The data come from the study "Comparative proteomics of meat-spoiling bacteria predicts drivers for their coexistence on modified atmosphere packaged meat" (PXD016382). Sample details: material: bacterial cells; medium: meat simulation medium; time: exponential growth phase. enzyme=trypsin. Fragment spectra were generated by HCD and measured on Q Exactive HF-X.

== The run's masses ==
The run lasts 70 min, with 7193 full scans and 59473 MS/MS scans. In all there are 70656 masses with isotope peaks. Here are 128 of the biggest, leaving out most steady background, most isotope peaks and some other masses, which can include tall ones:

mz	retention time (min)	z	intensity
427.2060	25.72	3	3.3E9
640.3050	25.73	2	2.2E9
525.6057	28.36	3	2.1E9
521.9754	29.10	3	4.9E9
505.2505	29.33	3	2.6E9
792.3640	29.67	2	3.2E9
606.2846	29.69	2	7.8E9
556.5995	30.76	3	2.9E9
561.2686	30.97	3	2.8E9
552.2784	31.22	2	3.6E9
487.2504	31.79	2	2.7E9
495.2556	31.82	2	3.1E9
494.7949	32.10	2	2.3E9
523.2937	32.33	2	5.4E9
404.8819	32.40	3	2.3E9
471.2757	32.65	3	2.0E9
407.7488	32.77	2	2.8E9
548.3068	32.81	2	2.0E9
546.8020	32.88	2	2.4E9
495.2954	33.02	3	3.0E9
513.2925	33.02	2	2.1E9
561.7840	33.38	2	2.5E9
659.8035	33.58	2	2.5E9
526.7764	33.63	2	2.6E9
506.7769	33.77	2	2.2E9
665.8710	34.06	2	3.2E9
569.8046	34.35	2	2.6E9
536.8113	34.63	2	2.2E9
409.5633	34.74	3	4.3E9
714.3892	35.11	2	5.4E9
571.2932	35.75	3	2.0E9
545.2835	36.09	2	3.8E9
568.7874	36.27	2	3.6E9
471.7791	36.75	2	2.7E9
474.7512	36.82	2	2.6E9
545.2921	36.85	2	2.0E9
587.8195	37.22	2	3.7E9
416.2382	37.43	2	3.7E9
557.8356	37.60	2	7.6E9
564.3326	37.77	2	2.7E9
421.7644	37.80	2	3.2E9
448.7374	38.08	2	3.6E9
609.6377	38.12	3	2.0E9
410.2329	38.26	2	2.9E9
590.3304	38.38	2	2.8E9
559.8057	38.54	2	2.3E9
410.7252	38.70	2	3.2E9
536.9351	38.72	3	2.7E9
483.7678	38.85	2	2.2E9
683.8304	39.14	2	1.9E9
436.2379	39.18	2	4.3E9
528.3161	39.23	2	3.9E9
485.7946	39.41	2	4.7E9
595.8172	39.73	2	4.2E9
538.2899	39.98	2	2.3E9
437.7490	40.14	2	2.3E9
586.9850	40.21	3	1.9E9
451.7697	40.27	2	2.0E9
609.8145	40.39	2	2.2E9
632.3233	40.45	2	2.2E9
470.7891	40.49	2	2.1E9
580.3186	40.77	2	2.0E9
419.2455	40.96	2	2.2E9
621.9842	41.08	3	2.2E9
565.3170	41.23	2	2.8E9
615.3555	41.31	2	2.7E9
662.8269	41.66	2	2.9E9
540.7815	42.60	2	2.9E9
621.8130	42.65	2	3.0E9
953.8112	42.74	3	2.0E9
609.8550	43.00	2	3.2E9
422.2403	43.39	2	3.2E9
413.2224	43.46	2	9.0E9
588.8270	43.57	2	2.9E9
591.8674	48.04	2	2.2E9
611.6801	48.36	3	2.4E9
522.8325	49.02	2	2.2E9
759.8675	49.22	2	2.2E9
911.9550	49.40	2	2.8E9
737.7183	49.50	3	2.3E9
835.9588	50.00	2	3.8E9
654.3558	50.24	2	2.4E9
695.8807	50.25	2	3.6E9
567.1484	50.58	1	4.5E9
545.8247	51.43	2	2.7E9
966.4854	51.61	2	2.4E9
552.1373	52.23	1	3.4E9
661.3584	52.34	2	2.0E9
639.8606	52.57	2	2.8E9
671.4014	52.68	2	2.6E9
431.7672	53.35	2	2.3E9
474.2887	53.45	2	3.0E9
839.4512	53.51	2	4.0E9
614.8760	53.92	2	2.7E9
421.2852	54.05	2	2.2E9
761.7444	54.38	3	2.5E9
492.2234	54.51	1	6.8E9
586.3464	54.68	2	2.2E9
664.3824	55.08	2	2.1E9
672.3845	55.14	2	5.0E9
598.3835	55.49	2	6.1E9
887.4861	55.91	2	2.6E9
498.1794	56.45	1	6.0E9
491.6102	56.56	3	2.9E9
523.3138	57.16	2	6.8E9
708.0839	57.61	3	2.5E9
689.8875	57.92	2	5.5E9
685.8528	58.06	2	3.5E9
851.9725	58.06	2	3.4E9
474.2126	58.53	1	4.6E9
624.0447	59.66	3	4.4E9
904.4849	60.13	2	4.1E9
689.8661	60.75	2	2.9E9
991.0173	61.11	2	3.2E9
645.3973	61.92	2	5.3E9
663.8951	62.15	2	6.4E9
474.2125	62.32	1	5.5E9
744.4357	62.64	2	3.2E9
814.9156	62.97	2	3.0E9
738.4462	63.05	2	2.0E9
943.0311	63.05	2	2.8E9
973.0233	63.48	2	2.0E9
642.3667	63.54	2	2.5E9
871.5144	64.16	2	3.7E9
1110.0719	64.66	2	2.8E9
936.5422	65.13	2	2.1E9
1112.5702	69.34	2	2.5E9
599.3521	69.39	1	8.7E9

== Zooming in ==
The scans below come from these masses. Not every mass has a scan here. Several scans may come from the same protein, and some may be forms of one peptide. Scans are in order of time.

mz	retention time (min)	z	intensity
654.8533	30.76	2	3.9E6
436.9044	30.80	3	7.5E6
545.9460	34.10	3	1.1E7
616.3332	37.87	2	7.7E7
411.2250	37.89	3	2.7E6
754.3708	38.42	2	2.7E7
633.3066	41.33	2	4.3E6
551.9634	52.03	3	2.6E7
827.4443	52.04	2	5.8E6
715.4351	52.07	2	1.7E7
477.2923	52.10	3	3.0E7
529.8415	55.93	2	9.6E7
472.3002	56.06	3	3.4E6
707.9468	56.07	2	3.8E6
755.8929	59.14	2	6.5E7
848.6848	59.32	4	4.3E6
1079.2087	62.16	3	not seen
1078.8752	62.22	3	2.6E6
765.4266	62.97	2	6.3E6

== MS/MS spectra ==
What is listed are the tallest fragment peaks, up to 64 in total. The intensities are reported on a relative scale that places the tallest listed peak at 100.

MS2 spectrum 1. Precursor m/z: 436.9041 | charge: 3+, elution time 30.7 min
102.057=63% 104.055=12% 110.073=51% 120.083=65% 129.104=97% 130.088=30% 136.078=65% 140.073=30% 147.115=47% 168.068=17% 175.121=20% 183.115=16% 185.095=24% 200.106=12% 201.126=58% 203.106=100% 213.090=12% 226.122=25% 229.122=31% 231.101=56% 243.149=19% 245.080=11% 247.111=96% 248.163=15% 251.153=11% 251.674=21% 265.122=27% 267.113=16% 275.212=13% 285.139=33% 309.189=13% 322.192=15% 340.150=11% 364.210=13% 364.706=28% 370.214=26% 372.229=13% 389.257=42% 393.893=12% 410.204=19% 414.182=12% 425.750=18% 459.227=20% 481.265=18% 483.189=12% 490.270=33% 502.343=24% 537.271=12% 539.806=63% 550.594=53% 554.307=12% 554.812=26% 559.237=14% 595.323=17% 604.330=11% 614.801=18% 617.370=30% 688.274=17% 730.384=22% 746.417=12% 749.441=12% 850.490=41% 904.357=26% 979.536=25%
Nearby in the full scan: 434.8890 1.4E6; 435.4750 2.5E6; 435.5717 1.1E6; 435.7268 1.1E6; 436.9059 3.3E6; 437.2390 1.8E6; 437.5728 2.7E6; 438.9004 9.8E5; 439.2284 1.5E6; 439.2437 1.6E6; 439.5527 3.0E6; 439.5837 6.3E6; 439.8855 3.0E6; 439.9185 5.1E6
Peak labels:
  147.115 y_1
  248.163 y_2
  749.441 y_6
  850.490 y_7
  425.750 y_7++
  979.536 y_8
  490.270 y_8++
  539.806 y_9++
  604.330 y_10++
  231.101 b_2
  129.104 y_1-H2O
  130.088 y_1-NH3
  481.265 y_8-H2O++
  595.323 y_10-H2O++
  213.090 b_2-H2O
  203.106 a_2
  102.057 imm(E)
  120.083 imm(F)
Possible peptides:
* TEVETTRPFTK - secure
Source protein: Peptidoglycan hydrolase (MX635_05485, A0AAW8RA21)

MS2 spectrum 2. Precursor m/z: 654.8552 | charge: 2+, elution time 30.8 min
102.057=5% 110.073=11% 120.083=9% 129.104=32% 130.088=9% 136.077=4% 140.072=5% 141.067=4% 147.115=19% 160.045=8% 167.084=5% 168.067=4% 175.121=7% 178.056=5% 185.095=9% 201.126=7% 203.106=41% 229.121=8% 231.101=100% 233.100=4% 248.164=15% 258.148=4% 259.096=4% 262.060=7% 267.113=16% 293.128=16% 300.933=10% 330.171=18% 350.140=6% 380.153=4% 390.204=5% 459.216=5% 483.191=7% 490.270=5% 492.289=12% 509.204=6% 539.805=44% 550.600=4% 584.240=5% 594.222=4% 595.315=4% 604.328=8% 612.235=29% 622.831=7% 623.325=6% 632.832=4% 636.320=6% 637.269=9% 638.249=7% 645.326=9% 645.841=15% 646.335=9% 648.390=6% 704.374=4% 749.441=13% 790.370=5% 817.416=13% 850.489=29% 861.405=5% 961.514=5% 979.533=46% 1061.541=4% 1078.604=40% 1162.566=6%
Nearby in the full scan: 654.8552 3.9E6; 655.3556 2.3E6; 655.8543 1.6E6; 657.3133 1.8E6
Same neutral mass as scan 1, at another charge and at about the same time. Recurring here: scan 1's y_1, y_2, y_6, y_7, y_8, y_8++, y_9++ and y_10++.
Peak labels:
  147.115 y_1
  248.164 y_2
  492.289 y_4
  648.390 y_5
  749.441 y_6
  850.489 y_7
  979.533 y_8
  490.270 y_8++
  1078.604 y_9
  539.805 y_9++
  604.328 y_10++
  231.101 b_2
  330.171 b_3
  459.216 b_4
  817.416 b_7
  1061.541 b_9
  129.104 y_1-H2O
  130.088 y_1-NH3
  961.514 y_8-H2O
  203.106 a_2
  645.841 p-H2O++
  646.335 p-NH3++
  201.126 internal EV-CO
  229.121 internal EV
  102.057 imm(E)
  120.083 imm(F)
Possible peptides:
* TEVETTRPFTK - secure
Source protein: Peptidoglycan hydrolase (MX635_05485, A0AAW8RA21)

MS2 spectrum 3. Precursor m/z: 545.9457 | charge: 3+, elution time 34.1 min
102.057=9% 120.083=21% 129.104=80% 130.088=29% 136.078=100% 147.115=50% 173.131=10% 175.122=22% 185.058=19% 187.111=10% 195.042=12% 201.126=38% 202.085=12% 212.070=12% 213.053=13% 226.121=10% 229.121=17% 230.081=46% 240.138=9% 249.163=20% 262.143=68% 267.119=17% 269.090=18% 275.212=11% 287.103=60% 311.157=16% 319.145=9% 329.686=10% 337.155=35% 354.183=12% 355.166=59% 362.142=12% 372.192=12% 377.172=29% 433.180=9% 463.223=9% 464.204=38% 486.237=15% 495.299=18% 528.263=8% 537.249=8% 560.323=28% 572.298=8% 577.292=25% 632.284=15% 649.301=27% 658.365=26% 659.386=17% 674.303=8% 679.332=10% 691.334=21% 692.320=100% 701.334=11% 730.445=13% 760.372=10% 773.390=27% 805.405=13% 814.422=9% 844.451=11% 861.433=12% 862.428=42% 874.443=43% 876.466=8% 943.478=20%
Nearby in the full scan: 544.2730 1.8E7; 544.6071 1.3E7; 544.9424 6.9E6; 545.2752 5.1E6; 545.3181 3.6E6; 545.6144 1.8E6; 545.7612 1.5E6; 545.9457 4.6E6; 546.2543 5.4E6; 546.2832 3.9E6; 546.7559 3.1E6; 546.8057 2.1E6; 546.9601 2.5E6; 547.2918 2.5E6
Peak labels:
  147.115 y_1
  275.212 y_2
  495.299 y_4
  658.365 y_5
  329.686 y_5++
  773.390 y_6
  874.443 y_7
  372.192 b_3
  486.237 b_4
  649.301 b_5
  129.104 y_1-H2O
  130.088 y_1-NH3
  226.121 b_2-H2O
  354.183 b_3-H2O
  355.166 b_3-NH3
  136.078 imm(Y)
Possible peptides:
* DKQNYLTDYGYKK - secure
Source protein: GTPase Era (era, A0AAW8RC94)

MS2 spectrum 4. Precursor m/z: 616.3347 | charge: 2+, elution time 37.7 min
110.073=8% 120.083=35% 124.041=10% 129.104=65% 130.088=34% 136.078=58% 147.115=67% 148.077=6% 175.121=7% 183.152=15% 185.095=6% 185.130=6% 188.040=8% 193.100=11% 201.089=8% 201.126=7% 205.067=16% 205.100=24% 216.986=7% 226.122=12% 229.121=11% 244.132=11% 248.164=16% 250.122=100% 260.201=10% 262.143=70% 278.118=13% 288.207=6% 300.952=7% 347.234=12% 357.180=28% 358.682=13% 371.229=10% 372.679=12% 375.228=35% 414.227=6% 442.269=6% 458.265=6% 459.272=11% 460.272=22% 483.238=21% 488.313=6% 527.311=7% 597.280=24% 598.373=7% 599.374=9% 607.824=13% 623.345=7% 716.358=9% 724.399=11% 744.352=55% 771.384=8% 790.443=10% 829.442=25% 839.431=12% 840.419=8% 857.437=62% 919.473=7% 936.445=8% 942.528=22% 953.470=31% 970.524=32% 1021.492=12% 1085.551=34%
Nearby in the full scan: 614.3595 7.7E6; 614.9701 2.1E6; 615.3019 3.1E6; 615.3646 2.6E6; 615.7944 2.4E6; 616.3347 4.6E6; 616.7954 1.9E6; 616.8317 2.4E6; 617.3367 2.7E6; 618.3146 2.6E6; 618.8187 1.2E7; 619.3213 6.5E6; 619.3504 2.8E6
Peak labels:
  147.115 y_1
  262.143 y_2
  375.228 y_3
  488.313 y_4
  483.238 b_5
  597.280 b_6
  744.352 b_7
  372.679 b_7++
  857.437 b_8
  970.524 b_9
  1085.551 b_10
  129.104 y_1-H2O
  130.088 y_1-NH3
  244.132 y_2-H2O
  839.431 b_8-H2O
  716.358 a_7
  829.442 a_8
  942.528 a_9
  607.824 p-NH3++
  201.126 internal ID-CO
  229.121 internal ID
  120.083 imm(F)
Possible peptides:
* RGPGDNFIIDK - secure
Source protein: GTPase Era (era, A0AAW8RC94)

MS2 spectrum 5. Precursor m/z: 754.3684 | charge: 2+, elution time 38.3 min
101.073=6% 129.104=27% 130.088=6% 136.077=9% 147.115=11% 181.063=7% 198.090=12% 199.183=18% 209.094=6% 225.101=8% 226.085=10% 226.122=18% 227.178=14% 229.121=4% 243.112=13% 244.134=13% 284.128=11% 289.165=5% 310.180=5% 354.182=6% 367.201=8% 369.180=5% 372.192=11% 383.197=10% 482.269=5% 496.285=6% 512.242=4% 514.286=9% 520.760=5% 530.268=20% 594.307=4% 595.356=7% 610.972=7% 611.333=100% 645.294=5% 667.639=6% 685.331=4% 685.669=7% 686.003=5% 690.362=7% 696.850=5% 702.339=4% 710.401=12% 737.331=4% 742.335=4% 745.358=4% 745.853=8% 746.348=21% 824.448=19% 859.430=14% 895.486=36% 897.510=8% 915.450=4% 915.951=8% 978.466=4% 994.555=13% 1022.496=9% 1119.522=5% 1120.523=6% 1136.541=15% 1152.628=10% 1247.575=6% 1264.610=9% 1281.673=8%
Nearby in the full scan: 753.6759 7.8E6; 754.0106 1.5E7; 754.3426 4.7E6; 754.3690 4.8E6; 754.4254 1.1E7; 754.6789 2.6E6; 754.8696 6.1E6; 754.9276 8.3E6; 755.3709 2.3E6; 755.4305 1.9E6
Against scan 3, this peptide measures about 128.09 Da lighter. The peaks in common include scan 3's b_3 and y_1. Shifted by that mass: that scan's y_4 to 367.201 (y_3 here), y_5 to 530.268 (y_4 here), y_6 to 645.294 (y_5 here), y_7 to 746.348 (y_6 here).
Peak labels:
  147.115 y_1
  310.180 y_2
  367.201 y_3
  530.268 y_4
  645.294 y_5
  746.348 y_6
  859.430 y_7
  1022.496 y_8
  1136.541 y_9
  1264.610 y_10
  696.850 y_11++
  244.134 b_2
  372.192 b_3
  978.466 b_8
  129.104 y_1-H2O
  130.088 y_1-NH3
  1119.522 y_9-NH3
  1247.575 y_10-NH3
  226.122 b_2-H2O
  354.182 b_3-H2O
  745.358 p-H2O++
  745.853 p-NH3++
  101.073 imm(Q)
  136.077 imm(Y)
  1120.523 y_9-NH3 13C
Possible peptides:
* DKQNYLTDYGYK - secure
Source protein: GTPase Era (era, A0AAW8RC94)
Probably co-isolated: ILEGTVANVPPQGGR [z=2] - b_2 227.178, y_3 289.165, y_6 611.333, y_7 710.401, y_8 824.448, y_9 895.486, b_9 897.510, y_10 994.555, y_12 1152.628, y_13 1281.673

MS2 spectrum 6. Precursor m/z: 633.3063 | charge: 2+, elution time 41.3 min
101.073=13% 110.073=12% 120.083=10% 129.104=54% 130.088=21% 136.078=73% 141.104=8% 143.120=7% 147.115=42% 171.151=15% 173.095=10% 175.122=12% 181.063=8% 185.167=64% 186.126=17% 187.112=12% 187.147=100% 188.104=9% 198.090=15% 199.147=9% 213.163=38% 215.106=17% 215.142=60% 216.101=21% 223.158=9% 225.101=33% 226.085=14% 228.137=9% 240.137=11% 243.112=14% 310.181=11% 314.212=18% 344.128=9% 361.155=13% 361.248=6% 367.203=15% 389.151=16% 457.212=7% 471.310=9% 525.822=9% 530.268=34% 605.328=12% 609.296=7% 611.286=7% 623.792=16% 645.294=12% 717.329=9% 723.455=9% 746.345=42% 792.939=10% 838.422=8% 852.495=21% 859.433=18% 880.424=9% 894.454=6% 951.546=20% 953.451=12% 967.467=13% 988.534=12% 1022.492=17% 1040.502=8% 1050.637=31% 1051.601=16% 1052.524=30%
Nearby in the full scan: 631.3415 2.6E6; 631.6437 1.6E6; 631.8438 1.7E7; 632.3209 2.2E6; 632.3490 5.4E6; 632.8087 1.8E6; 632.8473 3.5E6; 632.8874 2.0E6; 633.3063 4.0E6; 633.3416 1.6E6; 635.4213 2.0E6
Peak labels:
  147.115 y_1
  310.181 y_2
  367.203 y_3
  530.268 y_4
  645.294 y_5
  746.345 y_6
  859.433 y_7
  1022.492 y_8
  243.112 b_2
  129.104 y_1-H2O
  130.088 y_1-NH3
  225.101 b_2-H2O
  226.085 b_2-NH3
  389.151 b_3-NH3
  717.329 b_6-H2O
  101.073 a_1
  136.078 imm(Y)
Possible peptides:
* QNYLTDYGYK selected as M+1 - secure
Source protein: GTPase Era (era, A0AAW8RC94)

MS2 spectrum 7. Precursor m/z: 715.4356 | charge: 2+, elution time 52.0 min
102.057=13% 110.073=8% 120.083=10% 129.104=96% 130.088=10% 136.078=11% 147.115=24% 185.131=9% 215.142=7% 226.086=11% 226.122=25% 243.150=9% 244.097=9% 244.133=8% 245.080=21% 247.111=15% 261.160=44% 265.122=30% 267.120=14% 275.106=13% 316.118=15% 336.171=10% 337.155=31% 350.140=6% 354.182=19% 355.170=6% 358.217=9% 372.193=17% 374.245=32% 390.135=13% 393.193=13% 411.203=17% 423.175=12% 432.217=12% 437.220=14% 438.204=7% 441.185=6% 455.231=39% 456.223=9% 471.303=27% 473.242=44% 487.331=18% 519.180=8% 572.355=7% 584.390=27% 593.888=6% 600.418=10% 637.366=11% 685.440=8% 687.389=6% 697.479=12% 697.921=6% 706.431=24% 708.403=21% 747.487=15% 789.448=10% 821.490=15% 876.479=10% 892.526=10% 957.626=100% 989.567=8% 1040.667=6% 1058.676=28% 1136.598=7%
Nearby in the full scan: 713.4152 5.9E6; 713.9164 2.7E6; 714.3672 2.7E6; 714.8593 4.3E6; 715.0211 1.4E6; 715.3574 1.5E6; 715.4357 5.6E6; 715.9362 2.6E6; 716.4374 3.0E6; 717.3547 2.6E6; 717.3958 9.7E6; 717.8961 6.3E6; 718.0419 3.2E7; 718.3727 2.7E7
Peak labels:
  147.115 y_1
  261.160 y_2
  374.245 y_3
  487.331 y_4
  600.418 y_5
  747.487 y_6
  957.626 y_8
  1058.676 y_9
  593.888 y_10++
  244.097 b_2
  372.193 b_3
  473.242 b_4
  129.104 y_1-H2O
  130.088 y_1-NH3
  243.150 y_2-H2O
  244.133 y_2-NH3
  1040.667 y_9-H2O
  226.086 b_2-H2O
  354.182 b_3-H2O
  355.170 b_3-NH3
  455.231 b_4-H2O
  102.057 a_1
  706.431 p-H2O++
  358.217 internal PIF
  471.303 internal PIFL
  584.390 internal PIFLI
  697.479 internal PIFLII
  120.083 imm(F)
Possible peptides:
* ENKTPIFLIINK - secure
Source protein: GTPase Era (era, A0AAW8RC94)

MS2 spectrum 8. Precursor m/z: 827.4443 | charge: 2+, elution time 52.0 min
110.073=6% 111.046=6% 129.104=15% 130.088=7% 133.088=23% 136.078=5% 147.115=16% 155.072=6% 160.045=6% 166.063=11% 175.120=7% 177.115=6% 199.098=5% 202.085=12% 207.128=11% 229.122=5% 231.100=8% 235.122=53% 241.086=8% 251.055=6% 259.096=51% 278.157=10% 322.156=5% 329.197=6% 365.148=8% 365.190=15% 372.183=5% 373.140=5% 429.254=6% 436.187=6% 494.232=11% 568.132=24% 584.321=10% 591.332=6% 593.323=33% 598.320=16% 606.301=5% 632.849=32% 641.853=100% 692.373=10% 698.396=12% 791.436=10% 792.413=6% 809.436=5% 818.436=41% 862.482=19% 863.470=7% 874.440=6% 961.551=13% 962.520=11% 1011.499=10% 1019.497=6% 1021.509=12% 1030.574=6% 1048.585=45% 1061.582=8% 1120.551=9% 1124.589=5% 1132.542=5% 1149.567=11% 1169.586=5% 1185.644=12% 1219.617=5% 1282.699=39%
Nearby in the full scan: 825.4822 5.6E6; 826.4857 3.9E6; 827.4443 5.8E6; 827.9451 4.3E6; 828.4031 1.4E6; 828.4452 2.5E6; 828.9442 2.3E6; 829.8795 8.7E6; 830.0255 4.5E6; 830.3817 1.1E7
Peak labels:
  147.115 y_1
  278.157 y_2
  365.190 y_3
  494.232 y_4
  692.373 y_6
  791.436 y_7
  862.482 y_8
  961.551 y_9
  1048.585 y_10
  1185.644 y_11
  593.323 y_11++
  1282.699 y_12
  641.853 y_12++
  698.396 y_13++
  259.096 b_2
  372.183 b_3
  606.301 b_5
  1061.582 b_10
  129.104 y_1-H2O
  130.088 y_1-NH3
  1030.574 y_10-H2O
  584.321 y_11-H2O++
  632.849 y_12-H2O++
  241.086 b_2-H2O
  231.100 a_2
  818.436 p-H2O++
  207.128 internal PH-CO
  229.122 internal VE
  235.122 internal PH
  322.156 internal PHS
  591.332 internal PHSVAV
  110.073 imm(H)
Possible peptides:
* EEIPHSVAVVVESMK - secure
Source protein: GTPase Era (era, A0AAW8RC94)
Probably co-isolated: SNYAVTGLYFYDNK [z=2] - b_2 202.085, b_3 365.148, b_4 436.187, y_8 1019.497, y_9 1120.551, y_10 1219.617

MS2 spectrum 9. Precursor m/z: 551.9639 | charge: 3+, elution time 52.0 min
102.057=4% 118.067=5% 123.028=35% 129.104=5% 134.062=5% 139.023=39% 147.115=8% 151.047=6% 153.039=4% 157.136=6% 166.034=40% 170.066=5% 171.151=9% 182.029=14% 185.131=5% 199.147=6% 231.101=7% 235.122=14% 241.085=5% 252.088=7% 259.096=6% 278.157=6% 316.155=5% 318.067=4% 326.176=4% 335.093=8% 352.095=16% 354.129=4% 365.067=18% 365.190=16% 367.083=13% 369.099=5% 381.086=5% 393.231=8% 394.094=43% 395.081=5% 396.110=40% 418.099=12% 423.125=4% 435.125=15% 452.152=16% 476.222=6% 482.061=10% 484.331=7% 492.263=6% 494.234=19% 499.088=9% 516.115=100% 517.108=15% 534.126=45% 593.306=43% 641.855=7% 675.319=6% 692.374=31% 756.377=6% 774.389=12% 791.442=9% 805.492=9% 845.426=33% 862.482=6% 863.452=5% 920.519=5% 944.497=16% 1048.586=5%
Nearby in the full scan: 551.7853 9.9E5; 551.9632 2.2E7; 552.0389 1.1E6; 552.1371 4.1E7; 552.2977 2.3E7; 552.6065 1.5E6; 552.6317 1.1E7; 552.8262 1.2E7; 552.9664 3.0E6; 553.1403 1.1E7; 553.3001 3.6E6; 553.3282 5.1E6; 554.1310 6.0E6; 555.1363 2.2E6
The same neutral mass as scan 8, at another charge and at about the same time. Recurring here: that scan's y_2, y_3, y_4, y_6, y_7, y_8, y_10 and y_12++.
Peak labels:
  147.115 y_1
  278.157 y_2
  365.190 y_3
  494.234 y_4
  593.306 y_5
  692.374 y_6
  791.442 y_7
  862.482 y_8
  1048.586 y_10
  641.855 y_12++
  259.096 b_2
  129.104 y_1-H2O
  476.222 y_4-H2O
  241.085 b_2-H2O
  675.319 b_6-H2O
  774.389 b_7-H2O
  845.426 b_8-H2O
  944.497 b_9-H2O
  102.057 a_1
  231.101 a_2
  316.155 internal VES
  492.263 internal PHSVA
Possible peptides:
* EEIPHSVAVVVESMK - secure
Source protein: GTPase Era (era, A0AAW8RC94)

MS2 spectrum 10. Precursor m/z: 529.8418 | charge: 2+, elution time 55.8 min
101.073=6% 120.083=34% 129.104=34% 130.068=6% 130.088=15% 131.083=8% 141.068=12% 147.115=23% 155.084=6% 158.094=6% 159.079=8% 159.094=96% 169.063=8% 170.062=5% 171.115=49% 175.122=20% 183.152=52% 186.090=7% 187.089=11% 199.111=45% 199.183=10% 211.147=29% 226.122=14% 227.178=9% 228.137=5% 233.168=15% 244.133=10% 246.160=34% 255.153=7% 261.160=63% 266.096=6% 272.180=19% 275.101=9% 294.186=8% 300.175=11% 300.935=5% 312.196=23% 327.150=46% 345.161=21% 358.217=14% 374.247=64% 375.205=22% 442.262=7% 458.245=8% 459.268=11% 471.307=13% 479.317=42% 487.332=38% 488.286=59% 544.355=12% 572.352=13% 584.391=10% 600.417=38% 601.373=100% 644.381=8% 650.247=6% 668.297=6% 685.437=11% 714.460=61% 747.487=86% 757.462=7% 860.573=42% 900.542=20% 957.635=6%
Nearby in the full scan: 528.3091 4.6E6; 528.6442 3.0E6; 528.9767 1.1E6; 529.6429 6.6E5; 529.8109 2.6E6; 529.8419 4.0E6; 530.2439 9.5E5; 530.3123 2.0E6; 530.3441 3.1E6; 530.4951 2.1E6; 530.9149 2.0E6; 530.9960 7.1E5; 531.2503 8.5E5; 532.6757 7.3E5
Against scan 7, this peptide measures about 371.19 Da lighter. Shared peaks include scan 7's y_1, y_2, y_3, y_4, y_5, y_6 and y_8.
Peak labels:
  147.115 y_1
  261.160 y_2
  374.247 y_3
  487.332 y_4
  600.417 y_5
  747.487 y_6
  860.573 y_7
  957.635 y_8
  479.317 y_8++
  199.111 b_2
  312.196 b_3
  459.268 b_4
  572.352 b_5
  685.437 b_6
  129.104 y_1-H2O
  130.088 y_1-NH3
  244.133 y_2-NH3
  294.186 b_3-H2O
  171.115 a_2
  544.355 a_5
  183.152 internal PI-CO
  199.183 internal LI-CO
  211.147 internal PI
  227.178 internal LI
  228.137 internal IN
  358.217 internal PIF
  471.307 internal PIFL
  584.391 internal PIFLI
  120.083 imm(F)
Possible peptides:
* TPIFLIINK - secure
Source protein: GTPase Era (era, A0AAW8RC94)
Probably co-isolated: GTWLLLEAR [z=2] - b_2 159.079, y_1 175.122, y_2 246.160, b_3 345.161, y_3 375.205, b_4 458.245, y_5 601.373, y_6 714.460, y_7 900.542

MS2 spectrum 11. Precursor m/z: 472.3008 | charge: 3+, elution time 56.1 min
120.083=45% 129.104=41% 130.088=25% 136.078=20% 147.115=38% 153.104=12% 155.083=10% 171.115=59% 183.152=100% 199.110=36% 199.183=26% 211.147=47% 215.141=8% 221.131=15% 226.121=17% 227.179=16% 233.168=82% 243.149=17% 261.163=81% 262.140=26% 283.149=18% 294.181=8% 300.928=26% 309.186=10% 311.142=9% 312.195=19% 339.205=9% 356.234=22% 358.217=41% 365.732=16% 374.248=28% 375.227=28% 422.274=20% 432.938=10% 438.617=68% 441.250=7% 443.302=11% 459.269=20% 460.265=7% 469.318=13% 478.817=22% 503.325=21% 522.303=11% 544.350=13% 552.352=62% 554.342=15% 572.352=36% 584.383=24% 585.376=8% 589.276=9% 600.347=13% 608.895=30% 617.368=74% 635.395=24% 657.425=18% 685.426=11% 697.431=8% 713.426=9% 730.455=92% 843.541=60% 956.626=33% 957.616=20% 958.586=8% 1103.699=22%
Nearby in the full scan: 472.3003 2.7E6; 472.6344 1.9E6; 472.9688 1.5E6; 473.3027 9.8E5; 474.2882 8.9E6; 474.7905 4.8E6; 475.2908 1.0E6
Relative to scan 10, this peptide measures about 356.21 Da heavier. Recurring here: scan 10's b_2, b_3, b_4, b_5 and y_1. Moved by the same mass: that scan's y_2 to 617.368 (y_5 here), y_3 to 730.455 (y_6 here), y_4 to 843.541 (y_7 here), y_5 to 956.626 (y_8 here), y_6 to 1103.699 (y_9 here).
Peak labels:
  147.115 y_1
  262.140 y_2
  375.227 y_3
  503.325 y_4
  617.368 y_5
  309.186 y_5++
  730.455 y_6
  365.732 y_6++
  843.541 y_7
  422.274 y_7++
  956.626 y_8
  478.817 y_8++
  1103.699 y_9
  552.352 y_9++
  608.895 y_10++
  657.425 y_11++
  438.617 y_11+++
  199.110 b_2
  312.195 b_3
  459.269 b_4
  572.352 b_5
  129.104 y_1-H2O
  130.088 y_1-NH3
  600.347 y_5-NH3
  713.426 y_6-NH3
  554.342 b_5-H2O
  171.115 a_2
  183.152 internal PI-CO
  199.183 internal LI-CO
  211.147 internal PI
  227.179 internal LI
  233.168 internal IF-CO
  243.149 internal NK
  261.163 internal IF
  356.234 internal INK
  358.217 internal PIF
  374.248 internal IFL
  469.318 internal IINK
  120.083 imm(F)
Possible peptides:
* TPIFLIINKIDK - secure
Source protein: GTPase Era (era, A0AAW8RC94)

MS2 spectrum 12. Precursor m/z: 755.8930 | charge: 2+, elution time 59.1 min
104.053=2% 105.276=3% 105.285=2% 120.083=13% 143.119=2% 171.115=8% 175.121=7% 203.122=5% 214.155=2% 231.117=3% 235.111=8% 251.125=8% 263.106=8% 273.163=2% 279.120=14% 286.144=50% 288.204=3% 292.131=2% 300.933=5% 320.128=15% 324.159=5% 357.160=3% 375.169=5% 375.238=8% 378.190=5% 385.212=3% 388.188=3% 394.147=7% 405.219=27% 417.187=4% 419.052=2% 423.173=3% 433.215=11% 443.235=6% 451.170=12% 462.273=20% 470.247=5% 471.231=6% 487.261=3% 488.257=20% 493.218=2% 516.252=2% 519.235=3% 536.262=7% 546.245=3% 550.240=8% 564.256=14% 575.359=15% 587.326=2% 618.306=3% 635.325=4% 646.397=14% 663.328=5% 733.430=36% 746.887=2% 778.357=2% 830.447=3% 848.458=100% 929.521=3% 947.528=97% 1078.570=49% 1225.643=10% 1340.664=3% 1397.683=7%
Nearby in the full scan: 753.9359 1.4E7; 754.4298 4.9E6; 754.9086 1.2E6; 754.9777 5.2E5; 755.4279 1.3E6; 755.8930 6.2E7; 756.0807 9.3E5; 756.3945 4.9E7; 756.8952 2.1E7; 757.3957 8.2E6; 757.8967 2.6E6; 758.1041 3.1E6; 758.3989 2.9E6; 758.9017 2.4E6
Peak labels:
  175.121 y_1
  288.204 y_2
  375.238 y_3
  462.273 y_4
  575.359 y_5
  646.397 y_6
  733.430 y_7
  848.458 y_8
  947.528 y_9
  1078.570 y_10
  1225.643 y_11
  1340.664 y_12
  1397.683 y_13
  171.115 b_2
  286.144 b_3
  433.215 b_4
  564.256 b_5
  663.328 b_6
  778.357 b_7
  830.447 y_8-H2O
  929.521 y_9-H2O
  546.245 b_5-H2O
  143.119 a_2
  405.219 a_4
  536.262 a_5
  746.887 p-H2O++
  203.122 internal MV-CO
  231.117 internal MV
  235.111 internal DF-CO
  251.125 internal FM-CO
  263.106 internal DF
  279.120 internal FM
  320.128 internal GDF
  378.190 internal FMV
  394.147 internal DFM
  451.170 internal GDFM
  493.218 internal DFMV
  104.053 imm(M)
  120.083 imm(F)
Possible peptides:
* LGDFMVDSALSSLR - secure
Source protein: GTPase Era (era, A0AAW8RC94)

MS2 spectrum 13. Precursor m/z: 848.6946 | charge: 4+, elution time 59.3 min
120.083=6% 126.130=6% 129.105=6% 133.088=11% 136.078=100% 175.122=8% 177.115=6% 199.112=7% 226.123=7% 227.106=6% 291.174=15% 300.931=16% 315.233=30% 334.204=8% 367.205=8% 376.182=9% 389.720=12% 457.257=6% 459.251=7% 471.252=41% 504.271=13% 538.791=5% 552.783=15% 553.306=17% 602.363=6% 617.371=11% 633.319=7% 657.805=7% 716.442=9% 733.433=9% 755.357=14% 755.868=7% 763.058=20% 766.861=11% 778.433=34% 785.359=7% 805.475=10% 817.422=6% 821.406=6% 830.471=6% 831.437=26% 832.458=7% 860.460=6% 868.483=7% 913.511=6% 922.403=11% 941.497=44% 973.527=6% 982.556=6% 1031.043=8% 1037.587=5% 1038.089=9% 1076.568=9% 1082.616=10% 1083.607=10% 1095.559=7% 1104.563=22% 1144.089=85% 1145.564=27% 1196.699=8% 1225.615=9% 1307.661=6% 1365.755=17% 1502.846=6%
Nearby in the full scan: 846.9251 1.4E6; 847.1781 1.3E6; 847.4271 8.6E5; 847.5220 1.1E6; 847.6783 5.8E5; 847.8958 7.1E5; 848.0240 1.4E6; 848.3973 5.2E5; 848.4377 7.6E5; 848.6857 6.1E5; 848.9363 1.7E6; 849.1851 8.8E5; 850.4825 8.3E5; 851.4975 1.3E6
Peak labels:
  175.122 y_1
  617.371 y_5
  716.442 y_6
  1365.755 y_11
  973.527 y_16++
  1031.043 y_17++
  1095.559 y_18++
  1144.089 y_19++
  763.058 y_19+++
  1225.615 y_20++
  778.433 b_7
  389.720 b_7++
  941.497 b_8
  471.252 b_8++
  1104.563 b_9
  552.783 b_9++
  1076.568 a_9
  199.112 internal PE-CO
  226.123 internal PQ
  227.106 internal PE
  120.083 imm(F)
  136.078 imm(Y)
Possible peptides:
* RLPEGPQYYPEDQVTDHPEYFIVSELIR selected as M+1 - probable
Source protein: GTPase Era (era, A0AAW8RC94)

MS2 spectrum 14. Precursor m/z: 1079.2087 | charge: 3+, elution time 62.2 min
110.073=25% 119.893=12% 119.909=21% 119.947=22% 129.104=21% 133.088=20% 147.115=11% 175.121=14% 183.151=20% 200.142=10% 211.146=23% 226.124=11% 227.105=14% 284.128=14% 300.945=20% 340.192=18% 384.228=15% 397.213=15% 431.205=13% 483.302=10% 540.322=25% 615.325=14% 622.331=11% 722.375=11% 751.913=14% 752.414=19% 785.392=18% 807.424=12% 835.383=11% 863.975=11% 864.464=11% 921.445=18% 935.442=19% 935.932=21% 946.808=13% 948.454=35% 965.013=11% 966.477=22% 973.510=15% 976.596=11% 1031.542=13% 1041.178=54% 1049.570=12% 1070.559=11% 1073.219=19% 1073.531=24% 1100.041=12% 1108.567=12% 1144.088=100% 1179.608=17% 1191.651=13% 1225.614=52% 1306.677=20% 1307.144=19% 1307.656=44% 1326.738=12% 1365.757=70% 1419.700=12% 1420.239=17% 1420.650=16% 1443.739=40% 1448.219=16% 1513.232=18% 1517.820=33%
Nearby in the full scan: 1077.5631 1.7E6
Peak labels:
  175.121 y_1
  976.596 y_8
  1365.757 y_11
  751.913 y_12++
  973.510 y_16++
  1144.088 y_19++
  1225.614 y_20++
  1307.144 y_21++
  1419.700 y_23++
  1448.219 y_24++
  1041.178 y_26+++
  211.146 b_2
  340.192 b_3
  397.213 b_4
  622.331 b_6
  785.392 b_7
  948.454 b_8
  965.013 y_16-NH3++
  183.151 a_2
  284.128 internal PEG
  110.073 imm(H)
  752.414 y_12++ 13C
  1307.656 y_21++ 13C
Possible peptides:
* LPEGPQYYPEDQVTDHPEYFIVSELIR selected as M+1 - probable
Source protein: GTPase Era (era, A0AAW8RC94)

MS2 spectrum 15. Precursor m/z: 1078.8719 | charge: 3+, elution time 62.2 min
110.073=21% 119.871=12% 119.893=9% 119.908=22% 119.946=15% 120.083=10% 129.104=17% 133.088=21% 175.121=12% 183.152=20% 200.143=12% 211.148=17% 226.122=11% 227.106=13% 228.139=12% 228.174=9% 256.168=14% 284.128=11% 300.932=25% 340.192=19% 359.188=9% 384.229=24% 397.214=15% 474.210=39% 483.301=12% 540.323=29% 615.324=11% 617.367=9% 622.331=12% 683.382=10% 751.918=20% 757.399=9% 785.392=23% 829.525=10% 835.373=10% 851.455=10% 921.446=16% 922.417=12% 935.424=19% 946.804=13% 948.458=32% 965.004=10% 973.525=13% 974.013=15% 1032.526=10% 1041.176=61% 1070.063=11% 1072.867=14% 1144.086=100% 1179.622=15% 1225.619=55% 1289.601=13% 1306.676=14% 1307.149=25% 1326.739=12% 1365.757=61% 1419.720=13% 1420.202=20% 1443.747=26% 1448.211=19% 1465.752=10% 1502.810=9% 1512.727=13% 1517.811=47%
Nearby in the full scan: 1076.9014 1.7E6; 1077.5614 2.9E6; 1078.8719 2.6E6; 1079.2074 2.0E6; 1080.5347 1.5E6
Peak labels:
  175.121 y_1
  617.367 y_5
  829.525 y_7
  1365.757 y_11
  683.382 y_11++
  1502.810 y_12
  751.918 y_12++
  973.525 y_16++
  1144.086 y_19++
  1225.619 y_20++
  1307.149 y_21++
  1419.720 y_23++
  1448.211 y_24++
  1512.727 y_25++
  1041.176 y_26+++
  211.148 b_2
  340.192 b_3
  397.214 b_4
  622.331 b_6
  785.392 b_7
  948.458 b_8
  1289.601 b_11
  935.424 b_16++
  965.004 y_16-NH3++
  183.152 a_2
  757.399 a_7
  1072.867 p-H2O+++
  200.143 internal QV-CO
  226.122 internal PQ
  227.106 internal PE
  228.139 internal QV
  284.128 internal PEG
  110.073 imm(H)
  120.083 imm(F)
Possible peptides:
* LPEGPQYYPEDQVTDHPEYFIVSELIR - probable
Source protein: GTPase Era (era, A0AAW8RC94)
Probably co-isolated: MLADIAVHDAAAFTALAEQAK [z=2] - b_6 615.324, b_8 851.455, y_13 1306.676, y_14 1443.747

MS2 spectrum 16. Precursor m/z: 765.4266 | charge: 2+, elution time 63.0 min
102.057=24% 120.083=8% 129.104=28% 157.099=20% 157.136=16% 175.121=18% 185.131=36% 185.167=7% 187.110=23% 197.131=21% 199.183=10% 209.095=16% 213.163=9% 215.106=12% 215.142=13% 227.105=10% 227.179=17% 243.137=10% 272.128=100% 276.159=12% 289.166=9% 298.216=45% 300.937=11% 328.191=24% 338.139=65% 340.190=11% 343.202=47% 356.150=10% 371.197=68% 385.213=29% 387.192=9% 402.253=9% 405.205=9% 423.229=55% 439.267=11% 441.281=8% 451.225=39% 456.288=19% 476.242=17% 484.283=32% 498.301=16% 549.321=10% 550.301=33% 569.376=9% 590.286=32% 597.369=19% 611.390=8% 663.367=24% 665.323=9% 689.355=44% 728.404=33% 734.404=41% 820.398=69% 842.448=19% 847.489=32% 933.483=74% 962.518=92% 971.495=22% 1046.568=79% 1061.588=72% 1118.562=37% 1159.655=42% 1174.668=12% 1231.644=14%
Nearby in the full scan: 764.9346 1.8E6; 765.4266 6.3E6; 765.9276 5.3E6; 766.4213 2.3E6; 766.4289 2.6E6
Peak labels:
  276.159 y_2
  405.205 y_3
  476.242 y_4
  590.286 y_5
  689.355 y_6
  820.398 y_7
  933.483 y_8
  1046.568 y_9
  1159.655 y_10
  157.099 b_2
  272.128 b_3
  371.197 b_4
  484.283 b_5
  597.369 b_6
  387.192 y_3-H2O
  728.404 y_13-NH3++
  129.104 a_2
  343.202 a_4
  456.288 a_5
  569.376 a_6
  328.191 internal DVI
  102.057 imm(E)
Possible peptides:
* GVDVILLMVNAEEK - secure
Source protein: GTPase Era (era, A0AAW8RC94)
Probably co-isolated: EPEIVDLANFLNR [z=2] - y_1 175.121, b_2 227.105, y_2 289.166, b_3 356.150, y_3 402.253, y_4 549.321, y_5 663.367, y_6 734.404, y_7 847.489, y_8 962.518, y_9 1061.588, y_10 1174.668

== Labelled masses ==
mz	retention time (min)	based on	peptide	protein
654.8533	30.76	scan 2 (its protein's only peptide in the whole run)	TEVETTRPFTK	Peptidoglycan hydrolase (A0AAW8RA21) (rests on one peptide)
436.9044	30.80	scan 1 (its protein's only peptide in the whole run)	TEVETTRPFTK	Peptidoglycan hydrolase (A0AAW8RA21) (rests on one peptide)
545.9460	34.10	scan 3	DKQNYLTDYGYKK	era
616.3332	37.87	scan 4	RGPGDNFIIDK	era
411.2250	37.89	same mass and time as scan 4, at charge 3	RGPGDNFIIDK	era
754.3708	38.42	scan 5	DKQNYLTDYGYK	era
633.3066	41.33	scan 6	QNYLTDYGYK selected as M+1	era
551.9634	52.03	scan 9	EEIPHSVAVVVESMK	era
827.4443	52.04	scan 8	EEIPHSVAVVVESMK	era
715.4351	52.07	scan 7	ENKTPIFLIINK	era
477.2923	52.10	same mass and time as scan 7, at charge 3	ENKTPIFLIINK	era
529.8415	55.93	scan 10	TPIFLIINK	era
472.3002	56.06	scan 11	TPIFLIINKIDK	era
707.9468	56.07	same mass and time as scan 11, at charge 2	TPIFLIINKIDK	era
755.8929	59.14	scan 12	LGDFMVDSALSSLR	era
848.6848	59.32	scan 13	RLPEGPQYYPEDQVTDHPEYFIVSELIR selected as M+1	era
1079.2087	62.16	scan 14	LPEGPQYYPEDQVTDHPEYFIVSELIR selected as M+1	era
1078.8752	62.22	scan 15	LPEGPQYYPEDQVTDHPEYFIVSELIR	era
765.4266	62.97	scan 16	GVDVILLMVNAEEK	era

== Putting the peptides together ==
- Scans 3, 4, 5, 6, 7, 8, 9, 10, 11, 12, 13, 14, 15 and 16: 12 peptides of GTPase Era (era, A0AAW8RC94). These scans cover residues 71-109, 112-126, 169-196, 205-219 and 284-296 of its 299 residues.